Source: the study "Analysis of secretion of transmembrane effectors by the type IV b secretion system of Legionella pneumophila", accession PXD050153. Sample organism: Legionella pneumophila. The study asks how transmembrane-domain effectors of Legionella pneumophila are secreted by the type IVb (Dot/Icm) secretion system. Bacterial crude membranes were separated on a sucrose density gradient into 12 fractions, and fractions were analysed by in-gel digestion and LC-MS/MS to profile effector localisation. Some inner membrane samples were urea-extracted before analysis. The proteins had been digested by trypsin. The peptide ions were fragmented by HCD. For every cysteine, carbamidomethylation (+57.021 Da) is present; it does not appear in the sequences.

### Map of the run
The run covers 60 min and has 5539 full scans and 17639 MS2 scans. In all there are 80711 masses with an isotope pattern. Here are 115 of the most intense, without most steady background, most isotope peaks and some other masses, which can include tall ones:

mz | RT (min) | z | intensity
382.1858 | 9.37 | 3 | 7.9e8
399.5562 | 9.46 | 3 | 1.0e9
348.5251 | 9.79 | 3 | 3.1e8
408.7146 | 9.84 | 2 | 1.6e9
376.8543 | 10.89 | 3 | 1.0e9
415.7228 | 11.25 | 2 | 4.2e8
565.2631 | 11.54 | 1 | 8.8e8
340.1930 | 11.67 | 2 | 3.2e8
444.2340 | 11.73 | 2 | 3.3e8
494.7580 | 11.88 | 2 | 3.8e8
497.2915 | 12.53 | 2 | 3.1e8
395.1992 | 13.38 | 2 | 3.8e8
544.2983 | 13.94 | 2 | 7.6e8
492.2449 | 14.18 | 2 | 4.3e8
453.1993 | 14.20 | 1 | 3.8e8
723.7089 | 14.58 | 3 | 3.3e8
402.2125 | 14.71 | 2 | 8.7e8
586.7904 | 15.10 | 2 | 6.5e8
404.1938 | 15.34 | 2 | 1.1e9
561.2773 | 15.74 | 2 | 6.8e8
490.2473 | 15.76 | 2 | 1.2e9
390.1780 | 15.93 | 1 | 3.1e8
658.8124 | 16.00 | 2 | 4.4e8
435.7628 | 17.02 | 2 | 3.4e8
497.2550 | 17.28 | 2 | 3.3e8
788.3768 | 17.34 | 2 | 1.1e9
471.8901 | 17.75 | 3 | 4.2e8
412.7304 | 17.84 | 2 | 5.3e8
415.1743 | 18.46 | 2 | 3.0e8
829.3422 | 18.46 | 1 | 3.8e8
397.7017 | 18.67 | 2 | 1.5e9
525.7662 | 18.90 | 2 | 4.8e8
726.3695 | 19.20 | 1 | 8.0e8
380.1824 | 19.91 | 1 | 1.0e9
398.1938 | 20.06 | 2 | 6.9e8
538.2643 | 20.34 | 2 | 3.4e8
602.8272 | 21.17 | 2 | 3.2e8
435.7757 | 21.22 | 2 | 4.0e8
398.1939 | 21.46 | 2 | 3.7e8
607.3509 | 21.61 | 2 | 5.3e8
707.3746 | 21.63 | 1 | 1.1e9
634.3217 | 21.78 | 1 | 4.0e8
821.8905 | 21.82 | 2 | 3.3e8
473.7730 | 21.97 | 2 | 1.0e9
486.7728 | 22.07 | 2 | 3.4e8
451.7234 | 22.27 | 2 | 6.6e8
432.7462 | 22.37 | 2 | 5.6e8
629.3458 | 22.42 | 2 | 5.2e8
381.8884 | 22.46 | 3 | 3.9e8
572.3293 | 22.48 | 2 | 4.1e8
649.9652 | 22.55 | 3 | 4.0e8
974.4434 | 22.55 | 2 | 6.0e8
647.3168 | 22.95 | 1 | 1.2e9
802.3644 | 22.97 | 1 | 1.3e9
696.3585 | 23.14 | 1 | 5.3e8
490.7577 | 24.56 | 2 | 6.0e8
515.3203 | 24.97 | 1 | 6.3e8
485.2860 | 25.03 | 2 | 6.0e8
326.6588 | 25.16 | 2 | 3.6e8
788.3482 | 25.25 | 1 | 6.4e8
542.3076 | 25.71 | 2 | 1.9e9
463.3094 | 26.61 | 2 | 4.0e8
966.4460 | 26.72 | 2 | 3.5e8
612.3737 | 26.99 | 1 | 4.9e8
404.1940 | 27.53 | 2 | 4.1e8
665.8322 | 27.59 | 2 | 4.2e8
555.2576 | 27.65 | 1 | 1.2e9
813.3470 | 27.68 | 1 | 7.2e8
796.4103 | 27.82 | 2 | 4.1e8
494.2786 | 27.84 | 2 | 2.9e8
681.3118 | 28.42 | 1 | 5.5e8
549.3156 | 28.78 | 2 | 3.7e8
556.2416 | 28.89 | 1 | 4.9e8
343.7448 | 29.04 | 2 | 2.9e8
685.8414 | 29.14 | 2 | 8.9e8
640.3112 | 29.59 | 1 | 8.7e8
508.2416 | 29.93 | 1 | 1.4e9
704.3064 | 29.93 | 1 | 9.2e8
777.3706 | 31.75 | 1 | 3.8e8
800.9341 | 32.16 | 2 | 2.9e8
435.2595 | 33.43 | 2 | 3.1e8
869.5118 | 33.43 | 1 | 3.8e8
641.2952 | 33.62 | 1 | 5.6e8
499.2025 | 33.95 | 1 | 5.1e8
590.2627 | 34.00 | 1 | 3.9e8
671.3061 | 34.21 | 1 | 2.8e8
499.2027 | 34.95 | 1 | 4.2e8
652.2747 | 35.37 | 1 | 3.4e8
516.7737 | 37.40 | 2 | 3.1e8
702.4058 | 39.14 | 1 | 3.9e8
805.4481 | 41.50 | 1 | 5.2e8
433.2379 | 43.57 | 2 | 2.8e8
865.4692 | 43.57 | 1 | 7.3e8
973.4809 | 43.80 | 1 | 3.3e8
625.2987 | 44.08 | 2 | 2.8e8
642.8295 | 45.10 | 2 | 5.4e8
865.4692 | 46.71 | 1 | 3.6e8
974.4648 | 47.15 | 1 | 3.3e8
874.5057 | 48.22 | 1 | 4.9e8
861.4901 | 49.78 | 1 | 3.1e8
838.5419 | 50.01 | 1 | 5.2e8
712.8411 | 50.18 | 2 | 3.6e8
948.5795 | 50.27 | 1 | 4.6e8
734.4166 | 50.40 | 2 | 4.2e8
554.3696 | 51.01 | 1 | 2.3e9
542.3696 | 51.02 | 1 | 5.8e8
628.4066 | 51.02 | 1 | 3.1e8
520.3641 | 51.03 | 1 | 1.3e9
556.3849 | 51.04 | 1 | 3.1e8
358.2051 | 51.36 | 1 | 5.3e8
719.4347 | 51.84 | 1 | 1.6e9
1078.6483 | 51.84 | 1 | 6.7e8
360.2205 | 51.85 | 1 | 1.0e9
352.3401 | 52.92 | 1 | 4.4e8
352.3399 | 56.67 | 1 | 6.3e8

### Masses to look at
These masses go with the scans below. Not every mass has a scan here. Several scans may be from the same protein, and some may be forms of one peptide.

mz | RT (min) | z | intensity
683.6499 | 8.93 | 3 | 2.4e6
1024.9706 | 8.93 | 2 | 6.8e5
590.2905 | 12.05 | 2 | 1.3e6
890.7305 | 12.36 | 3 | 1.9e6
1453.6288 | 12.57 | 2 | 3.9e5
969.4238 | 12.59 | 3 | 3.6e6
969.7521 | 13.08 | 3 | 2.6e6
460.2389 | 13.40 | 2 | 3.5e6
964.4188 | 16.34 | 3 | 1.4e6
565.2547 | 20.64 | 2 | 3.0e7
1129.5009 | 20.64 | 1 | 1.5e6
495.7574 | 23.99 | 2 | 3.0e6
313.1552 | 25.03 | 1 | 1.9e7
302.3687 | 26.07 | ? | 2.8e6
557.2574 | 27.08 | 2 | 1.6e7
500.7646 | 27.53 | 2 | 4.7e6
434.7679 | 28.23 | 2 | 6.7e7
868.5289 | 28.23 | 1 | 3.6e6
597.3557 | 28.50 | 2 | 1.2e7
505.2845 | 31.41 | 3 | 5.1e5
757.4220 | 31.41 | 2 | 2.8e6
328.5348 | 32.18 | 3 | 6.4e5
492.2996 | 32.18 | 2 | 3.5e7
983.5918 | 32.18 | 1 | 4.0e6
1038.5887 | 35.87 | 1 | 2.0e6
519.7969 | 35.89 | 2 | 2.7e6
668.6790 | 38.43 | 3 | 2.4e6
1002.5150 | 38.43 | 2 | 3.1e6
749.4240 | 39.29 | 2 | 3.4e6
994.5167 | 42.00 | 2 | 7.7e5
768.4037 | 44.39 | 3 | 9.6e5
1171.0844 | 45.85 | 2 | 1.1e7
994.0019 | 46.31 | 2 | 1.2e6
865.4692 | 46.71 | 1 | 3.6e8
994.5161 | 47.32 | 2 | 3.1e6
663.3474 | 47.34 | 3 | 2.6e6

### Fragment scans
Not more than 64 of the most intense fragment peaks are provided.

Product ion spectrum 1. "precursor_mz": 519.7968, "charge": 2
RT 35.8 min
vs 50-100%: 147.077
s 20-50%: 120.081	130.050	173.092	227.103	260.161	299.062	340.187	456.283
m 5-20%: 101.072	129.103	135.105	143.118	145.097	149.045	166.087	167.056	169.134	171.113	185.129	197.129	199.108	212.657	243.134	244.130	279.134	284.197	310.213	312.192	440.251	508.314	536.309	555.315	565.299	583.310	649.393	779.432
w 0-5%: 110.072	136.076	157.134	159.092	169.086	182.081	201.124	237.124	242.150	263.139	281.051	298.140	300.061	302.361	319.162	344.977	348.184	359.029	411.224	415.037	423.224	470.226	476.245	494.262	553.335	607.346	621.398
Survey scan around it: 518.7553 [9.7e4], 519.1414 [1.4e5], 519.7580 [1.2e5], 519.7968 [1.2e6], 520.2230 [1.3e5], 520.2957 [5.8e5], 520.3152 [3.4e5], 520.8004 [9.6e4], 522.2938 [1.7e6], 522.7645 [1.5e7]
Fragment annotation:
- 147.077: y1
- 260.161: y2
- 456.283: y4
- 173.092: b2
- 244.130: b3
- 470.226: b5
- 583.310: b6
- 779.432: b8
- 130.050: y1-NH3
- 242.150: y2-H2O
- 243.134: y2-NH3
- 565.299: b6-H2O
- 145.097: a2
- 555.315: a6
- 169.134: internal-PV-CO
- 197.129: internal-PV
- 199.108: internal-PQ(deam)-CO
- 227.103: internal-PQ(deam)
- 298.140: internal-APQ(deam)
- 310.213: internal-LPV
- 340.187: internal-PQ(deam)L
- 411.224: internal-APQ(deam)L
- 536.309: internal-PQ(deam)LPV
- 649.393: internal-PQ(deam)LPVI
- 101.072: immonium Q
Call: TAAPQ(deam)LPVIQ (prob. 95%)

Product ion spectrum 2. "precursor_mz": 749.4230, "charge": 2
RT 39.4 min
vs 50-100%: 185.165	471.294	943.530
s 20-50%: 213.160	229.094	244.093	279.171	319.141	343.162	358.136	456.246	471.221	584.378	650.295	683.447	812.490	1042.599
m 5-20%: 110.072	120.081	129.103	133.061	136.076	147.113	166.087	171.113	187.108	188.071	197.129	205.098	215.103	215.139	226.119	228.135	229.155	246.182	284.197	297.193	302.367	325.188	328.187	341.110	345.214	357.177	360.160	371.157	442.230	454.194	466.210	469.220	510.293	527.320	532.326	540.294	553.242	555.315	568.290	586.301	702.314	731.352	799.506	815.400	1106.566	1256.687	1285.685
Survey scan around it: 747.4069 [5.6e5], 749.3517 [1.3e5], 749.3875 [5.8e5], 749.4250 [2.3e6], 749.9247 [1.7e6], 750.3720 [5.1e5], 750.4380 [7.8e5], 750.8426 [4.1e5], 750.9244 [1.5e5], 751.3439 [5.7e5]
Fragment annotation:
- 147.113: y1
- 246.182: y2
- 471.294: y5
- 584.378: y6
- 683.447: y7
- 812.490: y8
- 943.530: y9
- 1042.599: y10
- 1285.685: y12
- 213.160: b2
- 328.187: b3
- 456.246: b4
- 555.315: b5
- 815.400: b7
- 129.103: y1-H2O
- 229.155: y2-NH3
- 185.165: a2
- 527.320: a5
- 171.113: internal-AV
- 187.108: internal-VD-CO
- 215.103: internal-VD
- 226.119: internal-PGA
- 228.135: internal-QV
- 244.093: internal-DQ
- 325.188: internal-PGAV
- 343.162: internal-VDQ
- 360.160: internal-VME
- 442.230: internal-VDQV
Call: LVDQVMEVLPGAVK (prob. 99%)

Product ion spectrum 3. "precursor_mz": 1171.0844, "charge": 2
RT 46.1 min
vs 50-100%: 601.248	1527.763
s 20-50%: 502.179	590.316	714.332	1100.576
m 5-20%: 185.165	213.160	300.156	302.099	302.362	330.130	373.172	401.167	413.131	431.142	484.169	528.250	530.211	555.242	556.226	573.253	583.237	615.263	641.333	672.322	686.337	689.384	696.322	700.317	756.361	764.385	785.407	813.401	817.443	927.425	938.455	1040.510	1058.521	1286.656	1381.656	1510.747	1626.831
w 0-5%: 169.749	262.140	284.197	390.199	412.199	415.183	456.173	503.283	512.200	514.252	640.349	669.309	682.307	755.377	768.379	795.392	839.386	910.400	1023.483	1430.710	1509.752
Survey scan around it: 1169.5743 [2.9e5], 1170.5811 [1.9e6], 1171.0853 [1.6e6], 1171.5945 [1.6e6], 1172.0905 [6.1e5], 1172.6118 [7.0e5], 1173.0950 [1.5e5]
Fragment annotation: -
Call: no confident match

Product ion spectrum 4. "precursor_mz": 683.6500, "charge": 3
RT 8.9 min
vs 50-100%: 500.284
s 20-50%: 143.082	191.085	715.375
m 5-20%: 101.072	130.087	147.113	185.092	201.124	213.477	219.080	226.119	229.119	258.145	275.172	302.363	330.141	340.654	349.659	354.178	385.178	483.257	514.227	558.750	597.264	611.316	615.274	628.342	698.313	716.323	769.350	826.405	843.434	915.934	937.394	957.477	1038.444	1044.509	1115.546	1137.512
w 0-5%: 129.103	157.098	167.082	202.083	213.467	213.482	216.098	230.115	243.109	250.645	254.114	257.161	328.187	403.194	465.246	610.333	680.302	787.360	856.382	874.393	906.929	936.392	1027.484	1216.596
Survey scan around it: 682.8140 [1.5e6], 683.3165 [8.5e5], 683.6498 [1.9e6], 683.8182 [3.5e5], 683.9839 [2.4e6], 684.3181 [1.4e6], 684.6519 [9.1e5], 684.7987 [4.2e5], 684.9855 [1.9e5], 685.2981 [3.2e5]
Fragment annotation:
- 147.113: y1
- 275.172: y2
- 500.284: y4
- 250.645: y4^2
- 628.342: y5
- 715.375: y6
- 843.434: y7
- 957.477: y8
- 1044.509: y9
- 1115.546: y10
- 1216.596: y11
- 915.934: y18^2
- 219.080: b2
- 129.103: y1-H2O
- 130.087: y1-NH3
- 257.161: y2-H2O
- 258.145: y2-NH3
- 483.257: y4-NH3
- 611.316: y5-NH3
- 826.405: y7-NH3
- 1027.484: y9-NH3
- 906.929: y18-H2O^2
- 191.085: a2
- 157.098: internal-PS-CO
- 167.082: internal-PS-H2O
- 185.092: internal-PS
- 202.083: internal-SN
- 216.098: internal-QS
- 226.119: internal-QP
- 230.115: internal-QT
- 243.109: internal-NQ
- 330.141: internal-SNQ
- 354.178: internal-QPQ
- 514.227: internal-PSSGGQ
- 101.072: immonium Q
Call: SMPSSGGQTTASNQSQPQQK (prob. 99%)

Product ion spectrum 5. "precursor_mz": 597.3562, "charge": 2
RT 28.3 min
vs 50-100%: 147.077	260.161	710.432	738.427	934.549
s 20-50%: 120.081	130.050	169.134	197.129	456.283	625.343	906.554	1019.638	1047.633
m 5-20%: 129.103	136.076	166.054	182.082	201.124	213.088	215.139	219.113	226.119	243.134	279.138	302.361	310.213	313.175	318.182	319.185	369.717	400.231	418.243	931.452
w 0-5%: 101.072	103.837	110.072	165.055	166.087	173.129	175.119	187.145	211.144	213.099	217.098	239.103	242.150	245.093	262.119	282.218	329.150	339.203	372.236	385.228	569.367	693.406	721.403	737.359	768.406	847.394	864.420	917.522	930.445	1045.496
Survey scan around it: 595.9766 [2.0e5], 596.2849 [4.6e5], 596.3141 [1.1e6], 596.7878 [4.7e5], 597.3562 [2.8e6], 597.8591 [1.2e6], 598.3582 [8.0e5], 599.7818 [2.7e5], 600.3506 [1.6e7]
Compared with scan 1, the neutral mass is about 155.12 Da heavier. The peaks in common include scan 1's y1, y2 and y4. Shifted by that mass: scan 1's b5 to 625.343 (b6 here), b6 to 738.427 (b7 here), b8 to 934.549 (b9 here).
Fragment annotation:
- 147.077: y1
- 260.161: y2
- 456.283: y4
- 569.367: y5
- 400.231: b4
- 625.343: b6
- 313.175: b6^2
- 738.427: b7
- 369.717: b7^2
- 418.243: b8^2
- 934.549: b9
- 1047.633: b10
- 130.050: y1-NH3
- 242.150: y2-H2O
- 243.134: y2-NH3
- 721.403: b7-NH3
- 917.522: b9-NH3
- 372.236: a4
- 710.432: a7
- 906.554: a9
- 1019.638: a10
- 169.134: internal-PV-CO
- 197.129: internal-PV
- 211.144: internal-LP
- 226.119: internal-PQ
- 310.213: internal-LPV
- 339.203: internal-PQL
- 101.072: immonium Q
Call: RTAAPQLPVIQ (prob. 99%)

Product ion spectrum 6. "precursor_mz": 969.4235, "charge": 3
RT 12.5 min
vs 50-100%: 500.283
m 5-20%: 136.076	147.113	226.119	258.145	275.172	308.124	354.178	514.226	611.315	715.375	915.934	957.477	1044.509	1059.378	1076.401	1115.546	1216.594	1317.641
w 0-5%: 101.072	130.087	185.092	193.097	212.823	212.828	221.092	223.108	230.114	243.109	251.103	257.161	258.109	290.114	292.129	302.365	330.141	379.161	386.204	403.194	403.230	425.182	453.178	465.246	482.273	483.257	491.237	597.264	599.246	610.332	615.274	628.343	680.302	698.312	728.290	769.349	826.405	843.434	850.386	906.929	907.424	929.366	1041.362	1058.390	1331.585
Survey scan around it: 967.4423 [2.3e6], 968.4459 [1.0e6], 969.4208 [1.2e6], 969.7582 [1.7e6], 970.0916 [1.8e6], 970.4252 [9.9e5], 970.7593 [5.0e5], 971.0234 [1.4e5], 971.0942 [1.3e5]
Relative to scan 4, the neutral mass is about 857.32 Da heavier. Shared peaks include that scan's y5, y6, y7, y8, y9, y10, y11 and y18^2. Moved by the same mass: that scan's b2 to 1076.401 (b9 here).
Fragment annotation:
- 147.113: y1
- 275.172: y2
- 403.230: y3
- 500.283: y4
- 628.343: y5
- 715.375: y6
- 843.434: y7
- 957.477: y8
- 1044.509: y9
- 1115.546: y10
- 1216.594: y11
- 1317.641: y12
- 915.934: y18^2
- 221.092: b2
- 308.124: b3
- 599.246: b5
- 728.290: b6
- 929.366: b8
- 1076.401: b9
- 130.087: y1-NH3
- 257.161: y2-H2O
- 258.145: y2-NH3
- 386.204: y3-NH3
- 482.273: y4-H2O
- 483.257: y4-NH3
- 611.315: y5-NH3
- 826.405: y7-NH3
- 906.929: y18-H2O^2
- 907.424: y18-NH3^2
- 290.114: b3-H2O
- 453.178: b4-H2O
- 1058.390: b9-H2O
- 1059.378: b9-NH3
- 193.097: a2
- 185.092: internal-PS
- 223.108: internal-YS-CO
- 226.119: internal-QP
- 230.114: internal-QT
- 243.109: internal-NQ
- 251.103: internal-YS
- 258.109: internal-QE
- 292.129: internal-YQ
- 330.141: internal-SNQ
- 354.178: internal-QPQ
- 379.161: internal-SYQ
- 514.226: internal-PSSGGQ
- 101.072: immonium Q
- 136.076: immonium Y
Call: GYSYQENSM(ox)PSSGGQTTASNQSQPQQK (prob. 99%)

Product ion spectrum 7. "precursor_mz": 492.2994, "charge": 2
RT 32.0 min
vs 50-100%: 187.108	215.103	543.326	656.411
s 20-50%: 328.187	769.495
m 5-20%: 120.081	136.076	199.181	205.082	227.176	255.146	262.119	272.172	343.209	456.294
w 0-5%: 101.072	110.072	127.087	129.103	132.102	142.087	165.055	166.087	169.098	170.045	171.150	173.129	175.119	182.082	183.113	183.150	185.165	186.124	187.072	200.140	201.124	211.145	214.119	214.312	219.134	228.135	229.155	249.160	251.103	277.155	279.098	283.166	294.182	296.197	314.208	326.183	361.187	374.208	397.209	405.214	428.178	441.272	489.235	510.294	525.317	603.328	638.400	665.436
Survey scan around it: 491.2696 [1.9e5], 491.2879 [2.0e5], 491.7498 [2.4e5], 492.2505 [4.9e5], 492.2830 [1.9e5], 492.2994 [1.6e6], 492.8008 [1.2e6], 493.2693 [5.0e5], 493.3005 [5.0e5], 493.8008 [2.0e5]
Fragment annotation:
- 175.119: y1
- 272.172: y2
- 343.209: y3
- 456.294: y4
- 543.326: y5
- 656.411: y6
- 769.495: y7
- 215.103: b2
- 328.187: b3
- 441.272: b4
- 255.146: y2-NH3
- 326.183: y3-NH3
- 525.317: y5-H2O
- 638.400: y6-H2O
- 510.294: b5-H2O
- 187.108: a2
- 169.098: internal-AP
- 173.129: internal-IS-CO
- 183.113: internal-IS-H2O
- 199.181: internal-LI-CO
- 201.124: internal-IS
- 227.176: internal-LI
- 296.197: internal-LIS-H2O
- 314.208: internal-LIS
Call: DVLISIAPR (prob. 99%)

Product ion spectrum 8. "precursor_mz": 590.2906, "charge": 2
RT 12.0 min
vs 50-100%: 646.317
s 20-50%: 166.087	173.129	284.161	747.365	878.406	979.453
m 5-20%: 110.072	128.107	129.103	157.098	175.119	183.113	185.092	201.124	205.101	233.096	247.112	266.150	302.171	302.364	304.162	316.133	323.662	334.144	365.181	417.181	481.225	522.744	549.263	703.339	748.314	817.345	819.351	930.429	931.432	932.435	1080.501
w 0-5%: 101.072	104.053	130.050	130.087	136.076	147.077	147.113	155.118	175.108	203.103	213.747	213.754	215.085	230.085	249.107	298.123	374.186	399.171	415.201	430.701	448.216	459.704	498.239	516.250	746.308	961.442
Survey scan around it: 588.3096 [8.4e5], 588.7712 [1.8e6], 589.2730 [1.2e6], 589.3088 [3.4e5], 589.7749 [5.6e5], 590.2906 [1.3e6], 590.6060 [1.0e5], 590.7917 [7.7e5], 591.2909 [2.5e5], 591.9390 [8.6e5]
Fragment annotation:
- 175.119: y1
- 304.162: y2
- 448.216: y4
- 549.263: y5
- 646.317: y6
- 323.662: y6^2
- 747.365: y7
- 374.186: y7^2
- 878.406: y8
- 979.453: y9
- 1080.501: y10
- 201.124: b2
- 302.171: b3
- 365.181: y7-H2O^2
- 430.701: y8-H2O^2
- 961.442: y9-H2O
- 481.225: y9-H2O^2
- 183.113: b2-H2O
- 284.161: b3-H2O
- 415.201: b4-H2O
- 516.250: b5-H2O
- 173.129: a2
- 175.108: internal-TT-CO
- 185.092: internal-TT-H2O
- 203.103: internal-TT
- 205.101: internal-TM-CO
- 215.085: internal-TM-H2O
- 233.096: internal-TM
- 316.133: internal-TTM-H2O
- 334.144: internal-TTM
- 104.053: immonium M
Call: VTTMTPTGSER (prob. 99%)

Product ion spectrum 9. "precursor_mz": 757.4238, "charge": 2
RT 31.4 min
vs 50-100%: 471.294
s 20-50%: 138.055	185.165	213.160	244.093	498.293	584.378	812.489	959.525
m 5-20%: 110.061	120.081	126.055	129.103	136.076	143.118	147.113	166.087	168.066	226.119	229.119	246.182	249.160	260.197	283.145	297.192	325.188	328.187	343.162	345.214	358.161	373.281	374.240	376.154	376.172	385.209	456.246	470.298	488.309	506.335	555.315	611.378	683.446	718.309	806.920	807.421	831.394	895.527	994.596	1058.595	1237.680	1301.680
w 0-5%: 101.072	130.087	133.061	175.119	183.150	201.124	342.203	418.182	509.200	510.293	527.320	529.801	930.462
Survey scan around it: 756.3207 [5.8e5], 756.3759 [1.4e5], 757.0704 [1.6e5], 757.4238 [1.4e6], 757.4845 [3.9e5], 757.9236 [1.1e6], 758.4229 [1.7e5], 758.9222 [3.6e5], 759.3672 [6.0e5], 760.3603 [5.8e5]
Relative to scan 2, this peptide measures about 16.00 Da heavier. Recurring here: that scan's b4, b5, y1, y2, y5, y6, y7 and y8. Shifted by that mass: that scan's b7 to 831.394, y9 to 959.525, y10 to 1058.595, y12 to 1301.680.
Fragment annotation:
- 147.113: y1
- 246.182: y2
- 374.240: y4
- 471.294: y5
- 584.378: y6
- 683.446: y7
- 812.489: y8
- 959.525: y9
- 1058.595: y10
- 529.801: y10^2
- 1301.680: y12
- 213.160: b2
- 328.187: b3
- 456.246: b4
- 555.315: b5
- 831.394: b7
- 930.462: b8
- 129.103: y1-H2O
- 130.087: y1-NH3
- 895.527: y9-CH4SO
- 994.596: y10-CH4SO
- 1237.680: y12-CH4SO
- 185.165: a2
- 527.320: a5
- 201.124: internal-EV-CO
- 226.119: internal-PGA
- 229.119: internal-EV
- 244.093: internal-DQ
- 325.188: internal-PGAV
- 342.203: internal-EVL
- 343.162: internal-VDQ
- 376.154: internal-VM(ox)E
- 101.072: immonium Q
Call: LVDQVM(ox)EVLPGAVK (prob. 99%)

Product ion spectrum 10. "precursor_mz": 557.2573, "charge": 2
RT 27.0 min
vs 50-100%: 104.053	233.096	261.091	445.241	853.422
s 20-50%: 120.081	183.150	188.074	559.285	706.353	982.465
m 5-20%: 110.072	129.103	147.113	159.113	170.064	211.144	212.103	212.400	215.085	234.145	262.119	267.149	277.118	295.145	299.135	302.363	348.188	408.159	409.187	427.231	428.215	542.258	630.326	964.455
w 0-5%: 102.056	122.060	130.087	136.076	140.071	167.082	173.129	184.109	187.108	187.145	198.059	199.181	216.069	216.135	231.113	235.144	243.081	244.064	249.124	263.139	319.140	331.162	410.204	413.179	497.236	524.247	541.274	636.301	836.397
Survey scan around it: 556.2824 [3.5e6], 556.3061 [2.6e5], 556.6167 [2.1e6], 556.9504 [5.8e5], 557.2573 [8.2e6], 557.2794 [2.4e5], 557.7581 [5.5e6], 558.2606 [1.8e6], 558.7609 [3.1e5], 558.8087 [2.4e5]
Fragment annotation:
- 147.113: y1
- 234.145: y2
- 348.188: y3
- 445.241: y4
- 559.285: y5
- 706.353: y6
- 853.422: y7
- 982.465: y8
- 261.091: b2
- 408.159: b3
- 129.103: y1-H2O
- 130.087: y1-NH3
- 216.135: y2-H2O
- 331.162: y3-NH3
- 427.231: y4-H2O
- 428.215: y4-NH3
- 541.274: y5-H2O
- 542.258: y5-NH3
- 836.397: y7-NH3
- 964.455: y8-H2O
- 243.081: b2-H2O
- 233.096: a2
- 184.109: internal-NP-CO
- 212.103: internal-NP
- 249.124: internal-EF-CO
- 262.119: internal-FN
- 267.149: internal-FF-CO
- 277.118: internal-EF
- 295.145: internal-FF
- 299.135: internal-PNS
- 409.187: internal-FFN
- 413.179: internal-NPNS
- 102.056: immonium E
- 104.053: immonium M
- 120.081: immonium F
Call: MEFFNPNSK (prob. 99%)

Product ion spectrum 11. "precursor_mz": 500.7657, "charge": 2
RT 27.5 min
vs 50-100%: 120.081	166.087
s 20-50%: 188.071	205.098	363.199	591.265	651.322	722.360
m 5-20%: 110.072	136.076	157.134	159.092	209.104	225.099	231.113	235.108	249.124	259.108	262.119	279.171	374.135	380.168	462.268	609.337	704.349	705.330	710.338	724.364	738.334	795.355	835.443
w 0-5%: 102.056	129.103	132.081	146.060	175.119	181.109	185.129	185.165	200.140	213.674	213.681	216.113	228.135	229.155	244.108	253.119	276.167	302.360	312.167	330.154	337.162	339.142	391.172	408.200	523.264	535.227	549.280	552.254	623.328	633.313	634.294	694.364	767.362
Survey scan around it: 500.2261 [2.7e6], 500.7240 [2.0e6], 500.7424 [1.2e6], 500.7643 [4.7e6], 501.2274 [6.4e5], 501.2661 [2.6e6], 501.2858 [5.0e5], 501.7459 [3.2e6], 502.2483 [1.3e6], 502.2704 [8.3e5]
Fragment annotation:
- 166.087: y1
- 279.171: y2
- 337.162: b3
- 408.200: b4
- 552.254: b6
- 651.322: b7
- 722.360: b8
- 835.443: b9
- 391.172: b4-NH3
- 535.227: b6-NH3
- 633.313: b7-H2O
- 634.294: b7-NH3
- 704.349: b8-H2O
- 705.330: b8-NH3
- 623.328: a7
- 694.364: a8
- 157.134: internal-AL-CO
- 181.109: internal-AH-CO
- 185.129: internal-AL
- 209.104: internal-AH
- 228.135: internal-GVA
- 110.072: immonium H
- 120.081: immonium F
Call: QAHASGVALF (prob. 99%)

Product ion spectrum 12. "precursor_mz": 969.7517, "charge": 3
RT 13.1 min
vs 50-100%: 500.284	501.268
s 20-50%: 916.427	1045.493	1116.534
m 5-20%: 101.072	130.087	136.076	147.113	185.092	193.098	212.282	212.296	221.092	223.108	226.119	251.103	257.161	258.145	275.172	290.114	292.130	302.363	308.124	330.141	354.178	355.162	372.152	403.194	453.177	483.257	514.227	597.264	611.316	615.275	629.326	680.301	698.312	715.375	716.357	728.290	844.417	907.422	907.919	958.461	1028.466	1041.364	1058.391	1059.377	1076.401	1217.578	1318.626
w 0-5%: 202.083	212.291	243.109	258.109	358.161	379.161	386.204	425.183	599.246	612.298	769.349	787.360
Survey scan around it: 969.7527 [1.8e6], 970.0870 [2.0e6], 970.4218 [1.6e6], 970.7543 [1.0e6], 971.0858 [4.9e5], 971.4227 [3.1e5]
Relative to scan 6, the neutral mass is about 0.98 Da heavier. Recurring here: that scan's b2, b3, b5, b6, b9, y1 and y2. Moved by the same mass: scan 6's y4 to 501.268, y5 to 629.326, y6 to 716.357, y7 to 844.417, y8 to 958.461.
Fragment annotation:
- 147.113: y1
- 275.172: y2
- 501.268: y4
- 629.326: y5
- 716.357: y6
- 844.417: y7
- 958.461: y8
- 1045.493: y9
- 1116.534: y10
- 1217.578: y11
- 1318.626: y12
- 916.427: y18^2
- 221.092: b2
- 308.124: b3
- 599.246: b5
- 728.290: b6
- 1076.401: b9
- 130.087: y1-NH3
- 257.161: y2-H2O
- 258.145: y2-NH3
- 386.204: y3-H2O
- 483.257: y4-H2O
- 612.298: y5-NH3
- 1028.466: y9-NH3
- 907.422: y18-H2O^2
- 907.919: y18-NH3^2
- 290.114: b3-H2O
- 453.177: b4-H2O
- 1058.391: b9-H2O
- 1059.377: b9-NH3
- 193.098: a2
- 185.092: internal-PS
- 202.083: internal-NS
- 223.108: internal-YS-CO
- 226.119: internal-QP
- 243.109: internal-NQ
- 251.103: internal-YS
- 258.109: internal-QE
- 292.130: internal-YQ
- 330.141: internal-SNQ
- 355.162: internal-QPQ(deam)
- 372.152: internal-QEN
- 379.161: internal-SYQ
- 514.227: internal-PSSGGQ
- 101.072: immonium Q
- 136.076: immonium Y
Call: GYSYQENSM(ox)PSSGGQTTASNQSQPQ(deam)QK (prob. 85%); or GYSYQENSM(ox)PSSGGQTTASNQSQ(deam)PQQK (prob. 10%)

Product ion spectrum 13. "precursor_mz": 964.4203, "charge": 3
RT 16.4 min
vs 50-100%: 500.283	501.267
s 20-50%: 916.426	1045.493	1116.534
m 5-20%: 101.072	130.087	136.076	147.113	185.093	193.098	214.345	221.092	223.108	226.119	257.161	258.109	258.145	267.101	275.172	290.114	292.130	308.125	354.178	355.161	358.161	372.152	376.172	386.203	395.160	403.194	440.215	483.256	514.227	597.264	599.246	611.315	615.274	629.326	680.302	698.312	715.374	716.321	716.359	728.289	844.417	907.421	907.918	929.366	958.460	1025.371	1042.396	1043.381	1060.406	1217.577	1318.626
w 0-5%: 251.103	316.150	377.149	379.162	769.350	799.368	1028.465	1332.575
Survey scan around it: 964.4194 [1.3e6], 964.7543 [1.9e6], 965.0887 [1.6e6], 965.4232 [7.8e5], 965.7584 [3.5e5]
Relative to scan 12, this peptide measures about 15.99 Da lighter. Recurring here: that scan's y6, y7, y8, y9, y10, y11, y12 and y18^2. Moved by the same mass: scan 12's b9 to 1060.406.
Fragment annotation:
- 147.113: y1
- 275.172: y2
- 501.267: y4
- 629.326: y5
- 716.359: y6
- 844.417: y7
- 958.460: y8
- 1045.493: y9
- 1116.534: y10
- 1217.577: y11
- 1318.626: y12
- 916.426: y18^2
- 221.092: b2
- 308.125: b3
- 599.246: b5
- 728.289: b6
- 929.366: b8
- 1060.406: b9
- 130.087: y1-NH3
- 257.161: y2-H2O
- 258.145: y2-NH3
- 386.203: y3-H2O
- 483.256: y4-H2O
- 1028.465: y9-NH3
- 907.421: y18-H2O^2
- 907.918: y18-NH3^2
- 290.114: b3-H2O
- 1042.396: b9-H2O
- 1043.381: b9-NH3
- 193.098: a2
- 185.093: internal-PS
- 223.108: internal-YS-CO
- 226.119: internal-QP
- 251.103: internal-YS
- 258.109: internal-QE
- 292.130: internal-YQ
- 355.161: internal-QPQ(deam)
- 372.152: internal-QEN
- 379.162: internal-SYQ
- 514.227: internal-PSSGGQ
- 101.072: immonium Q
- 136.076: immonium Y
Call: GYSYQENSMPSSGGQTTASNQSQPQ(deam)QK (prob. 55%); or GYSYQENSMPSSGGQTTASNQSQ(deam)PQQK (prob. 40%)

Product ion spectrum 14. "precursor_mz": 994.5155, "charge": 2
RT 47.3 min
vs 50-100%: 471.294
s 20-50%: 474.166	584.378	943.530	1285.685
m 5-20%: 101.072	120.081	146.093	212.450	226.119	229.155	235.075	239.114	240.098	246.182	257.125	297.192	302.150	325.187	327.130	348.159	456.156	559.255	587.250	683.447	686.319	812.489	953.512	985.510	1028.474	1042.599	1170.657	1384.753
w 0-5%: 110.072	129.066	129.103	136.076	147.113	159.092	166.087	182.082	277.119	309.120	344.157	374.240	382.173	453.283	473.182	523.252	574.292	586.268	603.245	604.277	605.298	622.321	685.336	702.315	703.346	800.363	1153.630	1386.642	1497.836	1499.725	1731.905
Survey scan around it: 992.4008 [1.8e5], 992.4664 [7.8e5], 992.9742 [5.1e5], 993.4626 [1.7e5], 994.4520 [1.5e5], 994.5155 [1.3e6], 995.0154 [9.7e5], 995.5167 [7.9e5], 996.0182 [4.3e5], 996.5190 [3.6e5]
Against scan 9, the neutral mass is about 474.18 Da heavier. The peaks in common include scan 9's y1, y2, y4, y5, y6, y7 and y8.
Fragment annotation:
- 147.113: y1
- 246.182: y2
- 374.240: y4
- 471.294: y5
- 584.378: y6
- 683.447: y7
- 812.489: y8
- 943.530: y9
- 1042.599: y10
- 1170.657: y11
- 1285.685: y12
- 1384.753: y13
- 1497.836: y14
- 1731.905: y16
- 257.125: b2
- 344.157: b3
- 604.277: b5
- 703.346: b6
- 129.103: y1-H2O
- 229.155: y2-NH3
- 1153.630: y11-NH3
- 239.114: b2-H2O
- 240.098: b2-NH3
- 327.130: b3-NH3
- 473.182: b4-H2O
- 474.166: b4-NH3
- 586.268: b5-H2O
- 587.250: b5-NH3
- 685.336: b6-H2O
- 686.319: b6-NH3
- 800.363: b7-H2O
- 1028.474: b9-NH3
- 1386.642: b12-H2O
- 1499.725: b13-H2O
- 101.072: a1
- 985.510: precursor-H2O^2
- 129.066: internal-GA
- 226.119: internal-PGA
- 235.075: internal-SM(ox)
- 325.187: internal-PGAV
- 348.159: internal-SM(ox)L
Call: QQSM(ox)LVDQVMEVLPGAVK (prob. 99%)

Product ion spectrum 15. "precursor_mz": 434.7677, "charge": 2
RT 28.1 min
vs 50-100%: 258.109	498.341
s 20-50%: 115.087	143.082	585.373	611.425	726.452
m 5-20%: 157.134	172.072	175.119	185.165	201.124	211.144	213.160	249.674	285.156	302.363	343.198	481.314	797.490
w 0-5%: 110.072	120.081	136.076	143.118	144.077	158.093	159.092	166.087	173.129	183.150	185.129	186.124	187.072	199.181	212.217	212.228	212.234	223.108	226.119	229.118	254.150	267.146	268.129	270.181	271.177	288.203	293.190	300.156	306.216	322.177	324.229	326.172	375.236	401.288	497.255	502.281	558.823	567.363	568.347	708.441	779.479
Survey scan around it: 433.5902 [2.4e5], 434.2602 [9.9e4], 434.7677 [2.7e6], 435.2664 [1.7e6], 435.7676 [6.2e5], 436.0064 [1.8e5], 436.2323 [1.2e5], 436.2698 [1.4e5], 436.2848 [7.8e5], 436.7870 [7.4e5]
Fragment annotation:
- 175.119: y1
- 288.203: y2
- 401.288: y3
- 498.341: y4
- 249.674: y4^2
- 611.425: y5
- 306.216: y5^2
- 726.452: y6
- 797.490: y7
- 143.082: b2
- 258.109: b3
- 158.093: y1-NH3
- 271.177: y2-NH3
- 481.314: y4-NH3
- 708.441: y6-H2O
- 779.479: y7-H2O
- 115.087: a2
- 183.150: internal-LP-CO
- 187.072: internal-AD
- 201.124: internal-DL-CO
- 211.144: internal-LP
- 229.118: internal-DL
- 300.156: internal-ADL
- 324.229: internal-LPL
- 326.172: internal-DLP
Call: AADLPLIR (prob. 99%)

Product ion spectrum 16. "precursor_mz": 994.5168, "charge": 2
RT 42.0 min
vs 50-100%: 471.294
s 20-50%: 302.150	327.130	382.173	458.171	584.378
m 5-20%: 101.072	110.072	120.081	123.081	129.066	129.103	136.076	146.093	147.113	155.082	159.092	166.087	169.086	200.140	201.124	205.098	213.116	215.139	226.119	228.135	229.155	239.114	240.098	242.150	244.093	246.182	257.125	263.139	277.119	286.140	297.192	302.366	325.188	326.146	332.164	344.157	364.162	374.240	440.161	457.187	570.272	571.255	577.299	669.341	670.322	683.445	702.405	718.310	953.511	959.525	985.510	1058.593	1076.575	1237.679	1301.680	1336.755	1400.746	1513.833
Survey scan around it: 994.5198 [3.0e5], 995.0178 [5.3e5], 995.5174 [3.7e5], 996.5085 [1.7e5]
Same precursor as scan 14, but 5 min earlier. A modification may sit on another residue here, which would move the fragments between the two sites. Recurring here: that scan's b2, b3, y1, y2, y4, y5, y6 and y7.
Fragment annotation:
- 147.113: y1
- 246.182: y2
- 374.240: y4
- 471.294: y5
- 584.378: y6
- 683.445: y7
- 959.525: y9
- 1058.593: y10
- 1301.680: y12
- 1400.746: y13
- 1513.833: y14
- 257.125: b2
- 344.157: b3
- 129.103: y1-H2O
- 229.155: y2-NH3
- 1237.679: y12-CH4SO
- 1336.755: y13-CH4SO
- 239.114: b2-H2O
- 240.098: b2-NH3
- 326.146: b3-H2O
- 327.130: b3-NH3
- 457.187: b4-H2O
- 458.171: b4-NH3
- 570.272: b5-H2O
- 571.255: b5-NH3
- 669.341: b6-H2O
- 670.322: b6-NH3
- 101.072: a1
- 985.510: precursor-H2O^2
- 129.066: internal-GA
- 155.082: internal-PG
- 200.140: internal-QV-CO
- 226.119: internal-PGA
- 228.135: internal-QV
- 244.093: internal-DQ
- 325.188: internal-PGAV
- 332.164: internal-SML
Call: QQSMLVDQVM(ox)EVLPGAVK (prob. 99%)

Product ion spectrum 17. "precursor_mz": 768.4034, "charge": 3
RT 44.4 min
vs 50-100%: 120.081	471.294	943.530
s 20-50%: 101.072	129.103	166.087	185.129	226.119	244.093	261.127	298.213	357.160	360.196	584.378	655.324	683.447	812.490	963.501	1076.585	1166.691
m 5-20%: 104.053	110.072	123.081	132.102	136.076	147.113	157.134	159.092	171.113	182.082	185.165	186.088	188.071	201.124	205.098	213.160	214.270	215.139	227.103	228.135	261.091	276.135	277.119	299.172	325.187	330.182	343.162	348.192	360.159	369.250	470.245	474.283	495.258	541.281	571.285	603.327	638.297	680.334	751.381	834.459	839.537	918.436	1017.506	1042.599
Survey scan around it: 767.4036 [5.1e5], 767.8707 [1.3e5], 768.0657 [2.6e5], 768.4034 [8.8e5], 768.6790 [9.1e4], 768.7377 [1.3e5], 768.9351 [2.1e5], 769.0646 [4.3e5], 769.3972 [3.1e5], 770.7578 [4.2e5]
Fragment annotation:
- 147.113: y1
- 471.294: y5
- 584.378: y6
- 683.447: y7
- 812.490: y8
- 943.530: y9
- 1042.599: y10
- 571.285: b5
- 918.436: b8
- 1017.506: b9
- 680.334: b12^2
- 129.103: y1-H2O
- 226.119: internal-PGA
- 228.135: internal-GAV
- 325.187: internal-PGAV
- 343.162: internal-VDQ
- 360.159: internal-VME
- 360.196: internal-M(ox)LV
- 101.072: immonium Q
- 104.053: immonium M
Call: ADKQQSM(ox)LVDQVMEVLPGAVK via the M+1 peak (prob. 99%)

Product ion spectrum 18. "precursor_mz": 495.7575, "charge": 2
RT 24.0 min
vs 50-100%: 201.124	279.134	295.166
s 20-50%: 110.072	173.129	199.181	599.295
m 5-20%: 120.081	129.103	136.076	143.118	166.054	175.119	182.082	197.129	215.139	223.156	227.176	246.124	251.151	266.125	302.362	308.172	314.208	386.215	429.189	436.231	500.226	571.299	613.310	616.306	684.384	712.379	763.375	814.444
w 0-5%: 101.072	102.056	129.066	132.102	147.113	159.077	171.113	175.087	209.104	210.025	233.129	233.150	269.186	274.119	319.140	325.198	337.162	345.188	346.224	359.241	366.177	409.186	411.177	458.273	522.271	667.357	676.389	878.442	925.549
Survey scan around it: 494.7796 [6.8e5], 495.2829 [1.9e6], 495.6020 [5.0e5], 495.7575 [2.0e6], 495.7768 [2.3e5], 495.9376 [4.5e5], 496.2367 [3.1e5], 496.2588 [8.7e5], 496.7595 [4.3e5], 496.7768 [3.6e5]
Fragment annotation:
- 182.082: y1
- 279.134: y2
- 171.113: b2
- 308.172: b3
- 436.231: b4
- 599.295: b5
- 712.379: b6
- 143.118: a2
- 571.299: a5
- 684.384: a6
- 337.162: internal-AHQ
- 429.189: internal-HQY
- 500.226: internal-AHQY
- 101.072: immonium Q
- 110.072: immonium H
- 136.076: immonium Y
Call: VAHQYLPY (prob. 98%)

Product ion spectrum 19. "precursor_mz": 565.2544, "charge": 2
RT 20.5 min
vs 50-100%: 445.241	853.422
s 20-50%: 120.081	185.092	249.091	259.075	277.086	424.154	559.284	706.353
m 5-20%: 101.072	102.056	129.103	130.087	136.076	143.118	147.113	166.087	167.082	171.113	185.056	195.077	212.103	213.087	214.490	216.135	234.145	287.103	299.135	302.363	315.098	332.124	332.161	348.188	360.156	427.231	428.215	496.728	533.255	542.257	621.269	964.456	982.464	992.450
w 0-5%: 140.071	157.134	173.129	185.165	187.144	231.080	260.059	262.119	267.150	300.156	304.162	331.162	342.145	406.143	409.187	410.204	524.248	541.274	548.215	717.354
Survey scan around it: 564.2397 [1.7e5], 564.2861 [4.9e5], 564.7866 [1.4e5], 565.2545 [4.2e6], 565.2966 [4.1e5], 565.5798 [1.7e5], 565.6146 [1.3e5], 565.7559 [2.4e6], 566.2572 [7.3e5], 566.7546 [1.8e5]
Against scan 10, the neutral mass is about 15.99 Da heavier. The peaks in common include scan 10's y1, y2, y3, y4, y5, y6, y7 and y8. Shifted by that mass: that scan's b2 to 277.086, b3 to 424.154.
Fragment annotation:
- 147.113: y1
- 234.145: y2
- 348.188: y3
- 445.241: y4
- 559.284: y5
- 706.353: y6
- 853.422: y7
- 982.464: y8
- 277.086: b2
- 424.154: b3
- 129.103: y1-H2O
- 130.087: y1-NH3
- 216.135: y2-H2O
- 331.162: y3-NH3
- 427.231: y4-H2O
- 428.215: y4-NH3
- 541.274: y5-H2O
- 542.257: y5-NH3
- 964.456: y8-H2O
- 213.087: b2-CH4SO
- 259.075: b2-H2O
- 360.156: b3-CH4SO
- 406.143: b3-H2O
- 621.269: b5-CH4SO
- 249.091: a2
- 533.255: precursor-CH4SO^2
- 212.103: internal-NP
- 262.119: internal-FN
- 299.135: internal-PNS
- 409.187: internal-FFN
- 102.056: immonium E
- 120.081: immonium F
Call: M(ox)EFFNPNSK (prob. 99%)

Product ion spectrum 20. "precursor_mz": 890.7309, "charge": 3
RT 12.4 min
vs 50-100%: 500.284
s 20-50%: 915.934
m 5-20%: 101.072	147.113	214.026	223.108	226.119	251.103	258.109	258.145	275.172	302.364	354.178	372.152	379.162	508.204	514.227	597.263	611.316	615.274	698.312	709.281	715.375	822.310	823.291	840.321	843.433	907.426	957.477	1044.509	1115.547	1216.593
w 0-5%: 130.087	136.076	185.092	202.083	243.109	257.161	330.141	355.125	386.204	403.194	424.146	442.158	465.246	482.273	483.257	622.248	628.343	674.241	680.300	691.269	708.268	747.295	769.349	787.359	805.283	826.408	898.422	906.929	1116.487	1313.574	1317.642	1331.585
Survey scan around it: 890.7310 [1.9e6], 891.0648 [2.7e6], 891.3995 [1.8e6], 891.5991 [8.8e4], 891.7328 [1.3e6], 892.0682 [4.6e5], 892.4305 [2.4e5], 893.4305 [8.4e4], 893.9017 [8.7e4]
Against scan 4, the neutral mass is about 621.24 Da heavier. Shared peaks include scan 4's y5, y6, y7, y8, y9, y10, y11 and y18^2. Moved by the same mass: scan 4's b2 to 840.321 (b7 here).
Fragment annotation:
- 147.113: y1
- 275.172: y2
- 500.284: y4
- 628.343: y5
- 715.375: y6
- 843.433: y7
- 957.477: y8
- 1044.509: y9
- 1115.547: y10
- 1216.593: y11
- 1317.642: y12
- 915.934: y18^2
- 251.103: b2
- 379.162: b3
- 508.204: b4
- 622.248: b5
- 709.281: b6
- 840.321: b7
- 130.087: y1-NH3
- 257.161: y2-H2O
- 258.145: y2-NH3
- 386.204: y3-NH3
- 482.273: y4-H2O
- 483.257: y4-NH3
- 611.316: y5-NH3
- 826.408: y7-NH3
- 906.929: y18-H2O^2
- 907.426: y18-NH3^2
- 691.269: b6-H2O
- 822.310: b7-H2O
- 823.291: b7-NH3
- 223.108: a2
- 185.092: internal-PS
- 202.083: internal-NS
- 226.119: internal-QP
- 243.109: internal-NQ
- 258.109: internal-QE
- 330.141: internal-SNQ
- 354.178: internal-QPQ
- 372.152: internal-QEN
- 514.227: internal-PSSGGQ
- 101.072: immonium Q
- 136.076: immonium Y
Call: SYQENSMPSSGGQTTASNQSQPQQK (prob. 99%)

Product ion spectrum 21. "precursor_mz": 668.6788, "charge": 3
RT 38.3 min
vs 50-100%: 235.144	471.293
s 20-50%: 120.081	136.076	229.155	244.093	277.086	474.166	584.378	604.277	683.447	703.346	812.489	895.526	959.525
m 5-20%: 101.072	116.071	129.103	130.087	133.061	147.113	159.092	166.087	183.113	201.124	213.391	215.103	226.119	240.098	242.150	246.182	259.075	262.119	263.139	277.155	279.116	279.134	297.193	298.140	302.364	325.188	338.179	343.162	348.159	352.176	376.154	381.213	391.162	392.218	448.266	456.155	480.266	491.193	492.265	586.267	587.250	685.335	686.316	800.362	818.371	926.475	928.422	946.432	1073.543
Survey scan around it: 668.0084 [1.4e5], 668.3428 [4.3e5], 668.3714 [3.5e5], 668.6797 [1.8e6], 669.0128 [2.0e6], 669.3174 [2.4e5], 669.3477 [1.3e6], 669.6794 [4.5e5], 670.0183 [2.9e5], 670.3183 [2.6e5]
Compared with scan 16, this peptide measures about 16.00 Da heavier. Recurring here: scan 16's y1, y2, y5, y6, y7 and y9.
Fragment annotation:
- 147.113: y1
- 246.182: y2
- 471.293: y5
- 584.378: y6
- 683.447: y7
- 812.489: y8
- 959.525: y9
- 480.266: y9^2
- 491.193: b4
- 604.277: b5
- 703.346: b6
- 818.371: b7
- 946.432: b8
- 129.103: y1-H2O
- 130.087: y1-NH3
- 229.155: y2-NH3
- 895.526: y9-CH4SO
- 448.266: y9-CH4SO^2
- 240.098: b2-NH3
- 474.166: b4-NH3
- 586.267: b5-H2O
- 587.250: b5-NH3
- 685.335: b6-H2O
- 686.316: b6-NH3
- 800.362: b7-H2O
- 928.422: b8-H2O
- 101.072: a1
- 215.103: internal-VD
- 226.119: internal-PGA
- 244.093: internal-DQ
- 259.075: internal-M(ox)E-H2O
- 277.086: internal-M(ox)E
- 325.188: internal-PGAV
- 343.162: internal-VDQ
- 348.159: internal-SM(ox)L
- 376.154: internal-VM(ox)E
Call: QQSM(ox)LVDQVM(ox)EVLPGAVK (prob. 99%)

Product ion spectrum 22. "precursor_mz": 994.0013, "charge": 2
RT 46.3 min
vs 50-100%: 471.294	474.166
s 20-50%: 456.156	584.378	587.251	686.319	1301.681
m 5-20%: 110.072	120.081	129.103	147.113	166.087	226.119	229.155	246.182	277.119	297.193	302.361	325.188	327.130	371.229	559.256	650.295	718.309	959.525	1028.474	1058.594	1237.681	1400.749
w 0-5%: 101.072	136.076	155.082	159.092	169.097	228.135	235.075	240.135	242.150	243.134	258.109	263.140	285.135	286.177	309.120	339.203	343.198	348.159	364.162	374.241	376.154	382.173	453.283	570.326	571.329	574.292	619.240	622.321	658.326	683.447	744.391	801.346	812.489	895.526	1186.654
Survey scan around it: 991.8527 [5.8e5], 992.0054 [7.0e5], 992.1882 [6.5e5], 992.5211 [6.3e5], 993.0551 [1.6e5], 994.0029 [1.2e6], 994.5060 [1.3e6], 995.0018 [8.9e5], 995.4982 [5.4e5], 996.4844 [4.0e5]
Relative to scan 14, this peptide measures about 1.03 Da lighter. The peaks in common include that scan's y1, y2, y4, y5, y6, y7 and y8.
Fragment annotation:
- 147.113: y1
- 246.182: y2
- 374.241: y4
- 471.294: y5
- 584.378: y6
- 683.447: y7
- 812.489: y8
- 959.525: y9
- 1058.594: y10
- 1186.654: y11
- 1301.681: y12
- 1400.749: y13
- 327.130: b3
- 474.166: b4
- 587.251: b5
- 686.319: b6
- 801.346: b7
- 1028.474: b9
- 129.103: y1-H2O
- 229.155: y2-NH3
- 895.526: y9-CH4SO
- 1237.681: y12-CH4SO
- 309.120: b3-H2O
- 456.156: b4-H2O
- 622.321: b6-CH4SO
- 559.256: a5
- 658.326: a6
- 155.082: internal-PG
- 226.119: internal-PGA
- 228.135: internal-QV
- 235.075: internal-SM(ox)
- 325.188: internal-PGAV
- 339.203: internal-LPGA
- 348.159: internal-SM(ox)L
- 376.154: internal-VM(ox)E
- 101.072: immonium Q
Call: (pyro)-QQSM(ox)LVDQVM(ox)EVLPGAVK (prob. 99%)

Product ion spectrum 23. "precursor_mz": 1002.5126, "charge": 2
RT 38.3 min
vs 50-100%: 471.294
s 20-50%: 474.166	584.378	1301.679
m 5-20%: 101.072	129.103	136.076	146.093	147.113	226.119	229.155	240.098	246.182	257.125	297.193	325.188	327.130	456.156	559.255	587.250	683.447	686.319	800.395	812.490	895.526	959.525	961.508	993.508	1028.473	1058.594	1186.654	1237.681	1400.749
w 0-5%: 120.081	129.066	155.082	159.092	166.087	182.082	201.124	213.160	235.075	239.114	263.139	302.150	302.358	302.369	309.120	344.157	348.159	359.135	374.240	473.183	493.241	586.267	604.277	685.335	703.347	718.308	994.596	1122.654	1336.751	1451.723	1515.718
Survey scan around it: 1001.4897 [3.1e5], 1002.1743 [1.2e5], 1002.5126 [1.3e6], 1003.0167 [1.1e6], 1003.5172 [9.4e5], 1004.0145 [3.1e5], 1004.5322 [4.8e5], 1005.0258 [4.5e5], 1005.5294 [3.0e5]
The same neutral mass as scan 21, in a different charge state and at about the same time. The peaks in common include scan 21's b6, y1, y2, y5, y6, y7, y8 and y9.
Fragment annotation:
- 147.113: y1
- 246.182: y2
- 374.240: y4
- 471.294: y5
- 584.378: y6
- 683.447: y7
- 812.490: y8
- 959.525: y9
- 1058.594: y10
- 1186.654: y11
- 1301.679: y12
- 1400.749: y13
- 257.125: b2
- 344.157: b3
- 604.277: b5
- 703.347: b6
- 129.103: y1-H2O
- 229.155: y2-NH3
- 895.526: y9-CH4SO
- 994.596: y10-CH4SO
- 1122.654: y11-CH4SO
- 1237.681: y12-CH4SO
- 1336.751: y13-CH4SO
- 239.114: b2-H2O
- 240.098: b2-NH3
- 327.130: b3-NH3
- 473.183: b4-H2O
- 474.166: b4-NH3
- 586.267: b5-H2O
- 587.250: b5-NH3
- 685.335: b6-H2O
- 686.319: b6-NH3
- 1028.473: b9-NH3
- 1515.718: b13-H2O
- 101.072: a1
- 993.508: precursor-H2O^2
- 129.066: internal-GA
- 155.082: internal-PG
- 213.160: internal-LV
- 226.119: internal-PGA
- 235.075: internal-SM(ox)
- 325.188: internal-PGAV
- 348.159: internal-SM(ox)L
Call: QQSM(ox)LVDQVM(ox)EVLPGAVK (prob. 99%)

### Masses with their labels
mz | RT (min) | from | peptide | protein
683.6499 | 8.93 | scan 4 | SMPSSGGQTTASNQSQPQQK | Lipoprotein (A0AAN5PF07)
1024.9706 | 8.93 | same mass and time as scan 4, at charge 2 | SMPSSGGQTTASNQSQPQQK | Lipoprotein (A0AAN5PF07)
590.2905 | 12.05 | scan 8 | VTTMTPTGSER | 3-deoxy-D-manno-octulosonic acid transferase (A0AAN5PH34)
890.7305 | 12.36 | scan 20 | SYQENSMPSSGGQTTASNQSQPQQK | Lipoprotein (A0AAN5PF07)
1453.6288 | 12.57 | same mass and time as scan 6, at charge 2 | GYSYQENSM(ox)PSSGGQTTASNQSQPQQK | Lipoprotein (A0AAN5PF07)
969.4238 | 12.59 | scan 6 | GYSYQENSM(ox)PSSGGQTTASNQSQPQQK | Lipoprotein (A0AAN5PF07)
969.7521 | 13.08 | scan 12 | GYSYQENSM(ox)PSSGGQTTASNQSQPQ(deam)QK (site uncertain) | Lipoprotein (A0AAN5PF07)
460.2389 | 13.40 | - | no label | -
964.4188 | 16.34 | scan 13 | GYSYQENSMPSSGGQTTASNQSQPQ(deam)QK (site uncertain) | Lipoprotein (A0AAN5PF07)
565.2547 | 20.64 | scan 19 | M(ox)EFFNPNSK | secF
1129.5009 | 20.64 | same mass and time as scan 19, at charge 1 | M(ox)EFFNPNSK | secF
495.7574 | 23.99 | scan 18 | VAHQYLPY | 3-deoxy-D-manno-octulosonic acid transferase (A0AAN5PH34)
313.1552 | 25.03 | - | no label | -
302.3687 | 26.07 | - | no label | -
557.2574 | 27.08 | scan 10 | MEFFNPNSK | secF
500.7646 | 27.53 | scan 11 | QAHASGVALF | 3-deoxy-D-manno-octulosonic acid transferase (A0AAN5PH34)
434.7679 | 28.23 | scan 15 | AADLPLIR | secF
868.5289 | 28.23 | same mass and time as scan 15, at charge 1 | AADLPLIR | secF
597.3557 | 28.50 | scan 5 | RTAAPQLPVIQ | Lipoprotein (A0AAN5PF07)
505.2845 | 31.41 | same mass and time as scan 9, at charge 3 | LVDQVM(ox)EVLPGAVK | secF
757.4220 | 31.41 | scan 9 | LVDQVM(ox)EVLPGAVK | secF
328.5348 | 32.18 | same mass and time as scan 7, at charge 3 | DVLISIAPR | secF
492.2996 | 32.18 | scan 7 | DVLISIAPR | secF
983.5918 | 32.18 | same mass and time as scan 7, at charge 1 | DVLISIAPR | secF
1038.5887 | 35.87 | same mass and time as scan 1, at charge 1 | TAAPQ(deam)LPVIQ | Lipoprotein (A0AAN5PF07)
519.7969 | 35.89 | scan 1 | TAAPQ(deam)LPVIQ | Lipoprotein (A0AAN5PF07)
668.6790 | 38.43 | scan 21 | QQSM(ox)LVDQVM(ox)EVLPGAVK | secF
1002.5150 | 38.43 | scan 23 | QQSM(ox)LVDQVM(ox)EVLPGAVK | secF
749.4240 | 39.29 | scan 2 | LVDQVMEVLPGAVK | secF
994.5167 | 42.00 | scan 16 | QQSMLVDQVM(ox)EVLPGAVK | secF
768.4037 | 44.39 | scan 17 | ADKQQSM(ox)LVDQVMEVLPGAVK via the M+1 peak | secF
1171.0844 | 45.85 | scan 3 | no label | -
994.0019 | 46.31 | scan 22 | (pyro)-QQSM(ox)LVDQVM(ox)EVLPGAVK | secF
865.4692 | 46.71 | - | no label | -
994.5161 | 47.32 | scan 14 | QQSM(ox)LVDQVMEVLPGAVK | secF
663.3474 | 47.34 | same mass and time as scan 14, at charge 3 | QQSM(ox)LVDQVMEVLPGAVK | secF

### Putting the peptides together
- Scans 1, 4, 5, 6, 12, 13 and 20: 5 peptides of Lipoprotein (JBJ86_03495, A0AAN5PF07). These scans cover residues 35-61 and 78-88 of its 88 residues.
- Scans 2, 7, 9, 10, 14, 15, 16, 17, 19, 21, 22 and 23: 6 peptides of Protein-export membrane protein SecF (secF, Q5ZU08). These scans cover residues 1-9, 58-65 and 86-115 of its 305 residues.
- Scans 8, 11 and 18: 3 peptides of 3-deoxy-D-manno-octulosonic acid transferase (JBJ86_05695, A0AAN5PH34). These scans cover residues 81-91, 100-107 and 139-148 of its 421 residues.